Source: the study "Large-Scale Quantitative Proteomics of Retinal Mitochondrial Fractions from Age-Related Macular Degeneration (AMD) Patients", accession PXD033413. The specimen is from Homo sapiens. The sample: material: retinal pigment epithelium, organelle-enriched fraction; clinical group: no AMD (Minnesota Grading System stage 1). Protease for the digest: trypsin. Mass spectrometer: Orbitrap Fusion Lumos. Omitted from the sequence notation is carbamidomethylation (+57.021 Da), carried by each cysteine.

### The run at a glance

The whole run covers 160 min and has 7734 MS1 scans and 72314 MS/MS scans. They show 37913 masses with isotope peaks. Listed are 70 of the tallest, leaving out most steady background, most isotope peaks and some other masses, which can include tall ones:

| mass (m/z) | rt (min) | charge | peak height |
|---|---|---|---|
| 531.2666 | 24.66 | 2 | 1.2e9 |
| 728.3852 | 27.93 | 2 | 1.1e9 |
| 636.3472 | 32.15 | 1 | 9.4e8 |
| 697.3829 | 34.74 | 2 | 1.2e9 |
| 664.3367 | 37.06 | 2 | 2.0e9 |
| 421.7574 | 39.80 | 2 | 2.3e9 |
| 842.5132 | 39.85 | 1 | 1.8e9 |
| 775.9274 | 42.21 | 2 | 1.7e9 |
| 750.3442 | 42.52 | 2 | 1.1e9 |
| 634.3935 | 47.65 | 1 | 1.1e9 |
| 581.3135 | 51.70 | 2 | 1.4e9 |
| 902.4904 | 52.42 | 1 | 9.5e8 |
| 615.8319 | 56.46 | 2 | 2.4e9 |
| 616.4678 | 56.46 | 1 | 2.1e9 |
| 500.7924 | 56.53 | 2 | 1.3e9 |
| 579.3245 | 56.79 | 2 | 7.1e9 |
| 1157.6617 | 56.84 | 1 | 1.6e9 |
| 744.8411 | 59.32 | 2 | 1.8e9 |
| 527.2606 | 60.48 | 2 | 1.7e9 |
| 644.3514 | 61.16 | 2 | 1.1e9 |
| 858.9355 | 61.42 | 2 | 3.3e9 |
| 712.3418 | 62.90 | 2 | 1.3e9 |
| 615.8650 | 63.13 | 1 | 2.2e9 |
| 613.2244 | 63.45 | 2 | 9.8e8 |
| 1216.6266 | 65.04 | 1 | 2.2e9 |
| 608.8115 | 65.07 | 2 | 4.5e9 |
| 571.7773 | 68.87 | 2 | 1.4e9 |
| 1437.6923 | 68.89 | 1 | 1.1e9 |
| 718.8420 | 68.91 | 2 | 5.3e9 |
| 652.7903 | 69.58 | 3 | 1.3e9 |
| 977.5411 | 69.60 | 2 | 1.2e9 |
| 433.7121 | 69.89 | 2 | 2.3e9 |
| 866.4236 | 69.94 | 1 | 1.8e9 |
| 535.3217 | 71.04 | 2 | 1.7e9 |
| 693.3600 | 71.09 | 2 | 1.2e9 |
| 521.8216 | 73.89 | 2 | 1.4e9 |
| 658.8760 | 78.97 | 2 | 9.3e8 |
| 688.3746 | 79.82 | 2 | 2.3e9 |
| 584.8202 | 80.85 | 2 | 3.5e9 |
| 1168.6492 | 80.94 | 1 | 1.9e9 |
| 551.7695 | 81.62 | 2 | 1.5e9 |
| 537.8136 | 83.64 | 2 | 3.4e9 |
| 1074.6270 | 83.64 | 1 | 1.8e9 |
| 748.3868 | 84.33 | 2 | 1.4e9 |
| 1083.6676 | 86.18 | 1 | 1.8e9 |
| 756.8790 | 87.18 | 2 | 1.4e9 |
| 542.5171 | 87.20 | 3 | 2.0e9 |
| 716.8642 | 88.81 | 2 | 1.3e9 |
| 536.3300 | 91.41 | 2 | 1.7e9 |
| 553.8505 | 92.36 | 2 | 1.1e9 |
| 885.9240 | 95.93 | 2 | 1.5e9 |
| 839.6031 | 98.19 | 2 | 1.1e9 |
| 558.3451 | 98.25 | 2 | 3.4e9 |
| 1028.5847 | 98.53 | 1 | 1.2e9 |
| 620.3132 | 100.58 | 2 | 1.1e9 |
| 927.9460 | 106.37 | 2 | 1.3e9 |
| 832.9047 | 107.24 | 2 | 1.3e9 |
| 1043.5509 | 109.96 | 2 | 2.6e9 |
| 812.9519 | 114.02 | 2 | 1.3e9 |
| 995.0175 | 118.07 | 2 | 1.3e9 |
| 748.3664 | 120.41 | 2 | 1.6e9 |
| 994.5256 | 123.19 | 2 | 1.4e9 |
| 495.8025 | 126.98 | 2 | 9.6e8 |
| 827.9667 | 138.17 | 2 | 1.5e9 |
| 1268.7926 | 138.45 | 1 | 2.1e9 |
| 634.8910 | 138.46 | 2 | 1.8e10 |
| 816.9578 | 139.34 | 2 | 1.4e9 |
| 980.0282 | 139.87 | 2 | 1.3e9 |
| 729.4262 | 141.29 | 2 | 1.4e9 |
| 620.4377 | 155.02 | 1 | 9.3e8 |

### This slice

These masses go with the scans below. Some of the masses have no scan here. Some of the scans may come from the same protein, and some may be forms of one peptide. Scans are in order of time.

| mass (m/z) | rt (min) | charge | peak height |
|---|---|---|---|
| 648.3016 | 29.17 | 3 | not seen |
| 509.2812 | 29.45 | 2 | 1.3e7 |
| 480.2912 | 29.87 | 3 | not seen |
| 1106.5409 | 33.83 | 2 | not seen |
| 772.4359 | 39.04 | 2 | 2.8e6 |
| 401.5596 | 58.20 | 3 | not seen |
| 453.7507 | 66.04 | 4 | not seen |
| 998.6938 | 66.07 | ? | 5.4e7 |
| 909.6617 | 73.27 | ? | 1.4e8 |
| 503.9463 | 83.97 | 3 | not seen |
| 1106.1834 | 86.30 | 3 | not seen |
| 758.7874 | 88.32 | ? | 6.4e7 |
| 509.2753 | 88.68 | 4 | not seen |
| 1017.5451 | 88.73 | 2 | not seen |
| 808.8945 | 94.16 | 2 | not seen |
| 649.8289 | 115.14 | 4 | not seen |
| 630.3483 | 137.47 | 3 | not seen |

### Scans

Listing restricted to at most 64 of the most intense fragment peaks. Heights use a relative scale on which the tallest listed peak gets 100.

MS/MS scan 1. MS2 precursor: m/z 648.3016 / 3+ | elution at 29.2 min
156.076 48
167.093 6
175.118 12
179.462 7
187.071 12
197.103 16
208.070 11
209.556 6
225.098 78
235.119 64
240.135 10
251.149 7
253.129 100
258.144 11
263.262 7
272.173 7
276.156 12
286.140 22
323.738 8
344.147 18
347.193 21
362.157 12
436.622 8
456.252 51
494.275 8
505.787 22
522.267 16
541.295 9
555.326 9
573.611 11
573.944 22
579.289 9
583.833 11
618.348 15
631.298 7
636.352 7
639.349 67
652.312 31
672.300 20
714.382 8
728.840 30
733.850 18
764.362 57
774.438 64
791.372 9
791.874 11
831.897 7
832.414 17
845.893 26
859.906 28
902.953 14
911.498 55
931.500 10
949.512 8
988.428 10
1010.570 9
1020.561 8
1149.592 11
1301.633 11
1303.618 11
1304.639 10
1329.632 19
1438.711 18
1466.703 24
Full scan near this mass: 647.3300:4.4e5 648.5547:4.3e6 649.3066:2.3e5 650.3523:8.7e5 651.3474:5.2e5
Likeliest peptide: SHHGEHERPEFIAYPH
P(correct): 0.90
Close rivals: none
Identified fragments:
253.129: y2
225.098: b2
235.119: y2-H2O
764.362: b13++
156.076: y1
728.840: b12++
859.906: y14++
845.893: b14++
672.300: b11++
344.147: b3-H2O
197.103: a2
362.157: b3
791.874: y13++ iso1
791.372: y13++

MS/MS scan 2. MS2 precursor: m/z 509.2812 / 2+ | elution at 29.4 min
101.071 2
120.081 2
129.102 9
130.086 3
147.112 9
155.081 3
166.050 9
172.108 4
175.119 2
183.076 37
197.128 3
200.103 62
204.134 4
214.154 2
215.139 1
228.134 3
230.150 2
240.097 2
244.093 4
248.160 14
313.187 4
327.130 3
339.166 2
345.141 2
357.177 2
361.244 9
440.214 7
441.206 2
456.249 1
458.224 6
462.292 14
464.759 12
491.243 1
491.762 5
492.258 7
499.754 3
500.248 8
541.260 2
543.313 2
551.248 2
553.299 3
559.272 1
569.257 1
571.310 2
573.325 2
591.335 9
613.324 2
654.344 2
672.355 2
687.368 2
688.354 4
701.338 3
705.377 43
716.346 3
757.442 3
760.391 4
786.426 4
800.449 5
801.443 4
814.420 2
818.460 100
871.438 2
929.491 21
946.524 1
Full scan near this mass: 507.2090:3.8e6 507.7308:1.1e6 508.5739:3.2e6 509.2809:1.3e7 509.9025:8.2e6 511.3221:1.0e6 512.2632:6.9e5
Likeliest peptide: AQLNETLTK
P(correct): 0.99
Close rivals: none
Identified fragments:
818.460: y7
200.103: b2
705.377: y6
183.076: b2-NH3
929.491: y8-NH3
462.292: y4
248.160: y2
464.759: y8-H2O++
591.335: y5
147.112: y1
361.244: y3
129.102: y1-H2O
458.224: internal LNET
800.449: y7-H2O
313.187: b3
244.093: internal NE
688.354: y6-NH3
172.108: a2
130.086: y1-NH3
197.128: internal TL-H2O
327.130: internal NET-H2O
228.134: internal LN
230.150: y2-H2O
573.325: y5-H2O
345.141: internal NET
357.177: internal LNE
339.166: internal LNE-H2O
687.368: y6-H2O
101.071: imm. Q
946.524: y8
215.139: internal TL

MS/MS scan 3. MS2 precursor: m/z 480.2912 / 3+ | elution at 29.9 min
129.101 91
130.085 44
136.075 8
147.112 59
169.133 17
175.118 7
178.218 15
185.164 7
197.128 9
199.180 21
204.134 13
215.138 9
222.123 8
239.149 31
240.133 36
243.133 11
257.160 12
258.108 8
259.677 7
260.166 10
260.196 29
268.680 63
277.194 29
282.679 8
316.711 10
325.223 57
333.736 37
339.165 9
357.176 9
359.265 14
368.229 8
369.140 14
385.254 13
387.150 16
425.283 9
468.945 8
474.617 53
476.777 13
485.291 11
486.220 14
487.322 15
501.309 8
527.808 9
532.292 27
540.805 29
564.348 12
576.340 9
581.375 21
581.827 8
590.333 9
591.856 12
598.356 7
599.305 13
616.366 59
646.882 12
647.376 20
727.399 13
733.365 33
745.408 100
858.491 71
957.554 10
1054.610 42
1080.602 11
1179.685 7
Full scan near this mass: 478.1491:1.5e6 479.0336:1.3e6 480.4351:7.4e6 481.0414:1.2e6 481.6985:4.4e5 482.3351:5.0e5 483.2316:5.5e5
Likeliest peptide: KQKPVLEEQVIK
P(correct): 0.99
Close rivals: none
Identified fragments:
745.408: y6
129.101: y1-H2O
858.491: y7
616.366: y5
147.112: y1
325.223: internal KPV
474.617: p-NH3+++
130.085: y1-NH3
1054.610: y9
240.133: b2-NH3
239.149: b2-H2O
540.805: b9++
260.196: y2
532.292: b9-NH3++
581.375: b5
647.376: y11-NH3++
169.133: internal PV-CO
387.150: internal EEQ
487.322: y4
369.140: internal EEQ-H2O
486.220: internal EEQV
359.265: y3
476.777: b8++
385.254: b3
727.399: y6-H2O
564.348: b5-NH3
646.882: b11++
591.856: y10++
257.160: b2
243.133: internal LE
1080.602: b9
957.554: y8
197.128: internal PV
357.176: internal EQV
590.333: b10++
215.138: internal LE-CO
527.808: y9++
339.165: internal EQV-H2O
581.827: b10-NH3++
258.108: internal EQ
368.229: b3-NH3
282.679: b5-NH3++
598.356: y5-H2O

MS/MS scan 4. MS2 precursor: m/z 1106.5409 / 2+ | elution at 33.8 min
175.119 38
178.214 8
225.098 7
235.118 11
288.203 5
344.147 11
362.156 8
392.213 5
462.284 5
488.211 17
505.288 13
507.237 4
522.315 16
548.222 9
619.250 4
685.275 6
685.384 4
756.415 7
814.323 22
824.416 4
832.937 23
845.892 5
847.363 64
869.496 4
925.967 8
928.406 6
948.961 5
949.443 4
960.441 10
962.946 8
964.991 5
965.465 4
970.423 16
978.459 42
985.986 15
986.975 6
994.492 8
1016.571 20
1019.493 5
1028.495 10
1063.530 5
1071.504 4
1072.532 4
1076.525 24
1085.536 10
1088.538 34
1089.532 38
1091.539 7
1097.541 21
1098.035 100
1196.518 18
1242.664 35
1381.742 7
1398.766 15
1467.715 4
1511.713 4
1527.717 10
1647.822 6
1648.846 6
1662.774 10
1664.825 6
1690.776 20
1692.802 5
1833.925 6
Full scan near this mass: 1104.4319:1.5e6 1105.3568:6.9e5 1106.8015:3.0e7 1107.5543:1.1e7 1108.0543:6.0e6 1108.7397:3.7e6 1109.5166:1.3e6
Against scan 1, the neutral mass is about 269.18 Da heavier. Recurring here: scan 1's b2, b3 and b14++. Moved by the same mass, divided by the ion's charge: scan 1's y2 to 522.315 (y4 here), y13++ to 925.967 (y15++ here), y14++ to 994.492 (y16++ here).
Likeliest peptide: SHHGEHERPEFIAYPHLR
P(correct): 0.99
Close rivals: none
Identified fragments:
1098.035: p-NH3++
175.119: y1
1242.664: y10
832.937: y13++
814.323: b7
1097.541: p-H2O++
1016.571: y8
1690.776: b14
1196.518: b10
522.315: y4
970.423: b8
985.986: y16-NH3++
1398.766: y11
505.288: y4-NH3
344.147: b3-H2O
235.118: internal PH
1527.717: b13
1662.774: a14
548.222: b5
994.492: y16++
962.946: b16++
925.967: y15++
362.156: b3
225.098: b2
1381.742: y11-NH3
756.415: y6
1647.822: y13-NH3
1833.925: y15-NH3
685.275: b6
845.892: b14++
288.203: y2
1019.493: b17++
824.416: y13-NH3++
685.384: y5
869.496: y7

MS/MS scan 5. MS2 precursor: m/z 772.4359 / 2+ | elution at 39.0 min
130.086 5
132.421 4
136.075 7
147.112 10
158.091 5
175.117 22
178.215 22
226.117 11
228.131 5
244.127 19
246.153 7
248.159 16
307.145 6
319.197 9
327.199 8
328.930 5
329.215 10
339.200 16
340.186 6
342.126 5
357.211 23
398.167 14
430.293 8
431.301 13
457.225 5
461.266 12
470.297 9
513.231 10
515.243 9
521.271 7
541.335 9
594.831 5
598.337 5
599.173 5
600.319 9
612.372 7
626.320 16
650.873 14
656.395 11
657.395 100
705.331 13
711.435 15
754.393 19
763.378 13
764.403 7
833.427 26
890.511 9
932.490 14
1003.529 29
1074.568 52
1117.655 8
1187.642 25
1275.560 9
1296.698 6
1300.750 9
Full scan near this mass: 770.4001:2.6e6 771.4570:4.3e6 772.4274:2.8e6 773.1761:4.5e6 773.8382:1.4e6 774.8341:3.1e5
Likeliest peptide: DKLLAAVKEDAAATK
P(correct): 0.99
Close rivals: none
Identified fragments:
1074.568: y11
1003.529: y10
833.427: y8
1187.642: y12
357.211: b3
244.127: b2
248.159: y2
339.200: b3-H2O
711.435: b7
932.490: y9
650.873: y13++
705.331: y7
461.266: y5
226.117: b2-H2O
147.112: y1
329.215: a3
470.297: b4
541.335: b5
1300.750: y13
319.197: y3
612.372: b6
1296.698: b13
340.186: b3-NH3
130.086: y1-NH3

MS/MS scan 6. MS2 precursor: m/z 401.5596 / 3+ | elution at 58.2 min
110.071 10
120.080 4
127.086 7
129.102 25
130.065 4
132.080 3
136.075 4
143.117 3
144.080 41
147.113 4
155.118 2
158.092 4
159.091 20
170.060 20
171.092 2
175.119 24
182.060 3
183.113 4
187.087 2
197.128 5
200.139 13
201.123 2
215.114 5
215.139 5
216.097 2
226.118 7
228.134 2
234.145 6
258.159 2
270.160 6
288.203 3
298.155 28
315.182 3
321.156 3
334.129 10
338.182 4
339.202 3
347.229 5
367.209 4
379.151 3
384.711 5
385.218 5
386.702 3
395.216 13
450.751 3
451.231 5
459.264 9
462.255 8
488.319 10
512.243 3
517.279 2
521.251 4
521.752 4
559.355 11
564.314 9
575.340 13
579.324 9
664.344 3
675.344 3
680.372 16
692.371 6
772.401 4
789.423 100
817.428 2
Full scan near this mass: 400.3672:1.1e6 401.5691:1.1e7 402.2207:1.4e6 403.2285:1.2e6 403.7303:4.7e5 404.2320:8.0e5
Likeliest peptide: VWKPQLFER
P(correct): 0.99
Close rivals: none
Identified fragments:
789.423: y6
175.119: y1
159.091: imm. W
395.216: y6++
564.314: y4
459.264: y7++
226.118: y3++
692.371: y5
451.231: y3
158.092: y1-NH3
772.401: y6-NH3
120.080: imm. F
339.202: internal PQL
675.344: y5-NH3
386.702: y6-NH3++
450.751: y7-NH3++
258.159: a2

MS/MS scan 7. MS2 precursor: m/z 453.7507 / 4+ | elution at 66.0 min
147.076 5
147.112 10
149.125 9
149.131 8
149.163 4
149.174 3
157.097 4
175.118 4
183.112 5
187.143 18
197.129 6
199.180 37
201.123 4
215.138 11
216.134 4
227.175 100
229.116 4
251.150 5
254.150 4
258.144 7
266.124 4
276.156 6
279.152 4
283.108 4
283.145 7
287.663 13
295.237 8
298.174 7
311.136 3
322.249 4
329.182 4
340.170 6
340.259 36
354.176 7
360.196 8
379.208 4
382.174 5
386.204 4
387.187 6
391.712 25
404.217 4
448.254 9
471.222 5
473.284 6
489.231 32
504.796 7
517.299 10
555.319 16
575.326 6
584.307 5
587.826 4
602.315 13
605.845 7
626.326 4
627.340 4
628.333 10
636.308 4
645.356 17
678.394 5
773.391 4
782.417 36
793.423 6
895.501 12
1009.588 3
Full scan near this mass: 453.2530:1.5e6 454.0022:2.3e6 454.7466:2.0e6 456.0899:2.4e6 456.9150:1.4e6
Likeliest peptide: SSKGELTTLIHQLQEK
P(correct): 0.99
Close rivals: none
Identified fragments:
782.417: y6
489.231: b5
391.712: y6++
645.356: y5
555.319: y9++
602.315: b6
895.501: y7
628.333: y5-NH3
147.112: y1
517.299: y4
448.254: y7++
605.845: y10++
258.144: y2-H2O
504.796: y8++
387.187: y3-NH3
276.156: y2
584.307: b6-H2O
471.222: b5-H2O
147.076: a2
386.204: y3-H2O
379.208: internal IHQ
404.217: y3

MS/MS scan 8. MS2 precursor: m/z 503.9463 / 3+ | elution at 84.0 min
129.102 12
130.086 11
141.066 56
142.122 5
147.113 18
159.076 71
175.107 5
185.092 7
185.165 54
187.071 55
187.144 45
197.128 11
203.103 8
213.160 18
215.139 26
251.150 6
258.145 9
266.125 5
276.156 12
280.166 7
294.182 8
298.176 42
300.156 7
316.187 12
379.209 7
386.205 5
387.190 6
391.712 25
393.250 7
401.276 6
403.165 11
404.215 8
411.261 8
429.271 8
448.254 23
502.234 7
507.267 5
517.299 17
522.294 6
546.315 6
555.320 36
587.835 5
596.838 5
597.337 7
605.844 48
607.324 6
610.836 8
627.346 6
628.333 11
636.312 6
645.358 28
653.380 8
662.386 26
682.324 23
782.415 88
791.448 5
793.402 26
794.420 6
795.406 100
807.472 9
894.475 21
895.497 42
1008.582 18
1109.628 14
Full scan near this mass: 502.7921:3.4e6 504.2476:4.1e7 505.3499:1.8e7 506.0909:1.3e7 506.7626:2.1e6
Compared with scan 7, this peptide measures about 302.16 Da lighter. Shared peaks include that scan's y4, y5, y6, y6++, y7, y7++, y9++ and y10++. Shifted by that mass: that scan's b5 to 187.071 (b2 here), b6 to 300.156 (b3 here).
Likeliest peptide: GELTTLIHQLQEK
P(correct): 0.99
Close rivals: none
Identified fragments:
782.415: y6
159.076: a2
187.071: b2
605.844: y10++
187.144: internal LT-CO
298.176: internal LTT-H2O
895.497: y7
555.320: y9++
645.358: y5
662.386: y11++
215.139: internal LT
391.712: y6++
448.254: y7++
1008.582: y8
147.113: y1
517.299: y4
1109.628: y9
276.156: y2
316.187: internal LTT
129.102: y1-H2O
628.333: y5-NH3
197.128: internal LT-H2O
130.086: y1-NH3
258.145: y2-H2O
653.380: y11-H2O++
203.103: internal TT
429.271: internal LTTL
404.215: y3
300.156: b3
185.092: internal TT-H2O
379.209: internal IHQ
597.337: y10-NH3++
546.315: y9-H2O++
387.190: y3-NH3
251.150: internal IH
627.346: y5-H2O
596.838: y10-H2O++
266.125: internal HQ
175.107: internal TT-CO
386.205: y3-H2O
507.267: internal HQLQ
Likely interfering peptide: LVLCEVFK (2+, m/z 504.28): b2 213.160, y2 294.182, y3 393.250, y4 522.294, y5 682.324, y6 795.406, y7 894.475

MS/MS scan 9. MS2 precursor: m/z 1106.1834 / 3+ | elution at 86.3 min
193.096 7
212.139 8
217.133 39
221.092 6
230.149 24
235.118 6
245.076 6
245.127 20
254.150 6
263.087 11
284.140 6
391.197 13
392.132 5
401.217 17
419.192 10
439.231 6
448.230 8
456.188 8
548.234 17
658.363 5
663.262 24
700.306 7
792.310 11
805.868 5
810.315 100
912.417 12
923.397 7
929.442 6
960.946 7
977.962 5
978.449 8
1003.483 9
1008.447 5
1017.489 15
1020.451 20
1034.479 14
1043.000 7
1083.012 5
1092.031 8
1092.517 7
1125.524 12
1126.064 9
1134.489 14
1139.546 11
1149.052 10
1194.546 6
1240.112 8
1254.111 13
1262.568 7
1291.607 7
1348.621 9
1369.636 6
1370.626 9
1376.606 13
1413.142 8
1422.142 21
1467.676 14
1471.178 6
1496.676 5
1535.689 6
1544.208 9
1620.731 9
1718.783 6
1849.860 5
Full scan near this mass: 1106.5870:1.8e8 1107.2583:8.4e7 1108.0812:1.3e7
Likeliest peptide: TKPFPWGDGNHTLFHNPHVNPLPTGYEDE
P(correct): 0.90
Close rivals: none
Identified fragments:
810.315: y7
217.133: internal PF-CO
663.262: internal PTGYED
230.149: b2
1422.142: y25++
245.127: internal PF
1020.451: y9
548.234: internal PTGYE
1467.676: y13
1134.489: y10
1254.111: b22++
912.417: b8-NH3
792.310: y7-H2O
263.087: y2
419.192: internal PTGY
1149.052: b20++
1544.208: y27++
1370.626: y12
1413.142: y25-H2O++
212.139: b2-H2O
448.230: internal NPHV
456.188: internal PWGD
1092.031: b19++
193.096: internal GY-CO
700.306: internal PFPWGD
923.397: y8
929.442: b8
245.076: y2-H2O
1194.546: y21++
1718.783: y15
284.140: internal PW
221.092: internal GY
235.118: internal PH
1535.689: y27-NH3++
392.132: y3
1083.012: b19-H2O++
658.363: internal PHVNPL
1849.860: b16

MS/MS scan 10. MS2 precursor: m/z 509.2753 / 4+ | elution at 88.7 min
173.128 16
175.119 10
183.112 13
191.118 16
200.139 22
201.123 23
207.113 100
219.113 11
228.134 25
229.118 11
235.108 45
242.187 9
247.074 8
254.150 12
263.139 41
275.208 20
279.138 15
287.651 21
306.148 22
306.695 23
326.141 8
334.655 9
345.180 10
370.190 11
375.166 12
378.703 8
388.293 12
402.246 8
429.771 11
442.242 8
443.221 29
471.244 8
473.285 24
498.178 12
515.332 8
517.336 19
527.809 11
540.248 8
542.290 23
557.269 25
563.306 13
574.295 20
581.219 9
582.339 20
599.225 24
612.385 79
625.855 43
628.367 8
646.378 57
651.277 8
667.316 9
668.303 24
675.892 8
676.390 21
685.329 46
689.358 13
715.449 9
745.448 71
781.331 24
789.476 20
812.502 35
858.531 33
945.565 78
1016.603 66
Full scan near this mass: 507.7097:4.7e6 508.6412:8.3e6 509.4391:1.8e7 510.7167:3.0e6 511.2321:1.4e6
Likeliest peptide: AKQNDQVSFASLVEELKK
P(correct): 0.99
Close rivals: none
Identified fragments:
207.113: internal SF-CO
945.565: y8
745.448: y6
1016.603: y9
646.378: y5
685.329: b6
235.108: internal SF
625.855: y11++
858.531: y7
557.269: b5
228.134: internal QV
473.285: y8++
668.303: b6-NH3
201.123: internal SL
306.148: internal SFA
200.139: b2
582.339: y10++
275.208: y2
517.336: y4
173.128: internal SL-CO
191.118: internal FA-CO
279.138: b5++
183.112: b2-NH3
388.293: y3
429.771: y7++
229.118: internal VE
219.113: internal FA
334.655: b6-NH3++
667.316: b6-H2O
242.187: internal LK
471.244: internal LVEE
628.367: y5-H2O
442.242: b4
540.248: b5-NH3

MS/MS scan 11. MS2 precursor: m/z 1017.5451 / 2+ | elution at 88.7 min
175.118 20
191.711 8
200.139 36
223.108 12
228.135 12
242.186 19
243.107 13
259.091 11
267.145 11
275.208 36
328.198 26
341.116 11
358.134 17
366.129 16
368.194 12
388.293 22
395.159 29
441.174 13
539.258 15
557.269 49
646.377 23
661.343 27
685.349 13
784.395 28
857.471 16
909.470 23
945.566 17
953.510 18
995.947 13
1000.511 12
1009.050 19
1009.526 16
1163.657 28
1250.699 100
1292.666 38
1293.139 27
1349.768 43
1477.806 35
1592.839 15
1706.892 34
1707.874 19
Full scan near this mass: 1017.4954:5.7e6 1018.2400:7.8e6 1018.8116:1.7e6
Same neutral mass as scan 10, at another charge and at about the same time. The peaks in common include that scan's b2, b5, y2, y3, y5 and y8.
Likeliest peptide: AKQNDQVSFASLVEELKK
P(correct): 0.99
Close rivals: none
Identified fragments:
1250.699: y11
557.269: b5
1349.768: y12
200.139: b2
275.208: y2
1706.892: y15
784.395: b7
1163.657: y10
328.198: b3
909.470: y16-NH3++
646.377: y5
388.293: y3
242.186: internal LK
358.134: internal QND
945.566: y8
1592.839: y14
539.258: b5-H2O
243.107: internal QN
228.135: internal QV
259.091: internal EE

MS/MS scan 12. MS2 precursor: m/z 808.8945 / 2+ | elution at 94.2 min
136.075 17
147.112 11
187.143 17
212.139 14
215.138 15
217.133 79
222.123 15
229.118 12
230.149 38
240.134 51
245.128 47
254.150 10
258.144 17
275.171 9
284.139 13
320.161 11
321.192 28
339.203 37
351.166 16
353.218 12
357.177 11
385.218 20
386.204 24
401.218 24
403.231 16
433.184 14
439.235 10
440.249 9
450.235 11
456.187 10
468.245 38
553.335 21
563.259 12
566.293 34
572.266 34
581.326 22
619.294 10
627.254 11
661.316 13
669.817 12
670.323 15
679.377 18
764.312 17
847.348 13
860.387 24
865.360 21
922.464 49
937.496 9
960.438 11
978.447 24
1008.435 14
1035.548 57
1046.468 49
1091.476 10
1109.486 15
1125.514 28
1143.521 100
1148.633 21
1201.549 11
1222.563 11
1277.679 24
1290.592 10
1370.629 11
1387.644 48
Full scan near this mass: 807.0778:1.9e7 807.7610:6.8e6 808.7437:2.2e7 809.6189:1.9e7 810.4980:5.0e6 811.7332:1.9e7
Likeliest peptide: TKPFPWGDGNHTLF
P(correct): 0.99
Close rivals: none
Identified fragments:
1143.521: y10
1046.468: y9
1387.644: y12
230.149: b2
572.266: y10++
1125.514: y10-H2O
860.387: y8
670.323: y6-H2O
212.139: b2-H2O
669.817: b12++
563.259: y10-H2O++
627.254: internal PWGDGN
1370.629: y12-NH3
456.187: internal PWGD
1290.592: y11
619.294: b11++

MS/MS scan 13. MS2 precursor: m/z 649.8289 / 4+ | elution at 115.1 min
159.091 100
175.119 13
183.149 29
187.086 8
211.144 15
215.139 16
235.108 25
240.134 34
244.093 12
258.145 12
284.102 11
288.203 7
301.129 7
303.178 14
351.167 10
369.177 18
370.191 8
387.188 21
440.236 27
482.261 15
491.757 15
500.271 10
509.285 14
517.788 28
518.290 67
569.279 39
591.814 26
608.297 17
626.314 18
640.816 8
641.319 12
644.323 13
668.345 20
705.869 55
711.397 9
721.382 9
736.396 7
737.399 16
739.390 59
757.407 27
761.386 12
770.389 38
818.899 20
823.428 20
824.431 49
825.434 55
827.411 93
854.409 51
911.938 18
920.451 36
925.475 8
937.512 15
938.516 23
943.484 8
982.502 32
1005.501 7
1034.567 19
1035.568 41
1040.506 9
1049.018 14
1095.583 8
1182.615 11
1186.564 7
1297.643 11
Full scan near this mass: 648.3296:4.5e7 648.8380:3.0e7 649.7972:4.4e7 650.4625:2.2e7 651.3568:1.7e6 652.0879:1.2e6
Likeliest peptide: EKEISGLWNELDSLKDAVEHQR
P(correct): 0.99
Close rivals: none
Identified fragments:
159.091: imm. W
827.411: y14++
739.390: y6
705.869: y12++
854.409: y7
569.279: y4
770.389: y13++
920.451: y15++
240.134: b2-H2O
982.502: y8
757.407: b7
440.236: y3
591.814: y10++
387.188: b3
818.899: y14-NH3++
668.345: y5
626.314: b6-H2O
911.938: y15-NH3++
369.177: b3-H2O
491.757: y8++
482.261: b4-H2O
1049.018: y18++
303.178: y2
644.323: b6
175.119: y1
244.093: internal NE
258.145: b2
641.319: b11-H2O++
761.386: y13-H2O++
1297.643: y11
1182.615: y10
500.271: b4
721.382: y6-H2O
1040.506: b9-NH3
1095.583: y9
370.191: y6++
925.475: b8-H2O
943.484: b8
640.816: y11-NH3++
1186.564: b10
1005.501: y17++
301.129: internal WN

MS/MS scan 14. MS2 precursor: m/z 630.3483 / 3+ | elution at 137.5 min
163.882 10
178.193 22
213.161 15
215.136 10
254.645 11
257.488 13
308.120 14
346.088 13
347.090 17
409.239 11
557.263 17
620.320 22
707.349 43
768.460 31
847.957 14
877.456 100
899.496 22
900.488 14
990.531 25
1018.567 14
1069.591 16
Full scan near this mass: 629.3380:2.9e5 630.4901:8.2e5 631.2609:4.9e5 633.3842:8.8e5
Likeliest peptide: KILDIANMLGLSNTVMR
P(correct): 0.90
Close rivals: none
Identified fragments:
877.456: y8
707.349: y6
768.460: b7
990.531: y9
620.320: y5
899.496: b8
1069.591: b10

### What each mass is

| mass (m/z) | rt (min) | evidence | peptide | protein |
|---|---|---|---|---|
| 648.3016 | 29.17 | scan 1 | SHHGEHERPEFIAYPH | COX6A1 |
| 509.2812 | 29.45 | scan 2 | AQLNETLTK | KTN1 |
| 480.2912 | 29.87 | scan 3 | KQKPVLEEQVIK | KTN1 |
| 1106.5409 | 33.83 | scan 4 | SHHGEHERPEFIAYPHLR | COX6A1 |
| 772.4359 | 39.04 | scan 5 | DKLLAAVKEDAAATK | KTN1 |
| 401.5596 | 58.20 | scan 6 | VWKPQLFER | MRPL28 |
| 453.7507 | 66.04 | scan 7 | SSKGELTTLIHQLQEK | KTN1 |
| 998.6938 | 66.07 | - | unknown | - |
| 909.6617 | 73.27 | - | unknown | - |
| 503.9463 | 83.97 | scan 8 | GELTTLIHQLQEK | KTN1 |
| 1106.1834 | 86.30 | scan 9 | TKPFPWGDGNHTLFHNPHVNPLPTGYEDE | COX6A1 |
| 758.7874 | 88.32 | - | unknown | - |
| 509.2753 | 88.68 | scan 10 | AKQNDQVSFASLVEELKK | KTN1 |
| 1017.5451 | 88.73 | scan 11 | AKQNDQVSFASLVEELKK | KTN1 |
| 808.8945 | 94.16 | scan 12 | TKPFPWGDGNHTLF | COX6A1 |
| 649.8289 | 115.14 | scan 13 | EKEISGLWNELDSLKDAVEHQR | KTN1 |
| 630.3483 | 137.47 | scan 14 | KILDIANMLGLSNTVMR | GOSR2 |

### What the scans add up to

- Scans 1, 4, 9 and 12: 4 peptides of Cytochrome c oxidase subunit 6A1, mitochondrial (COX6A1, P12074). These scans cover residues 61-78 and 81-109 of its 109 residues.
- Scans 2, 3, 5, 7, 8, 10, 11 and 13: 7 peptides of Kinectin (KTN1, Q86UP2). These scans cover residues 120-131, 322-352, 784-801, 1005-1026 and 1260-1268 of its 1357 residues.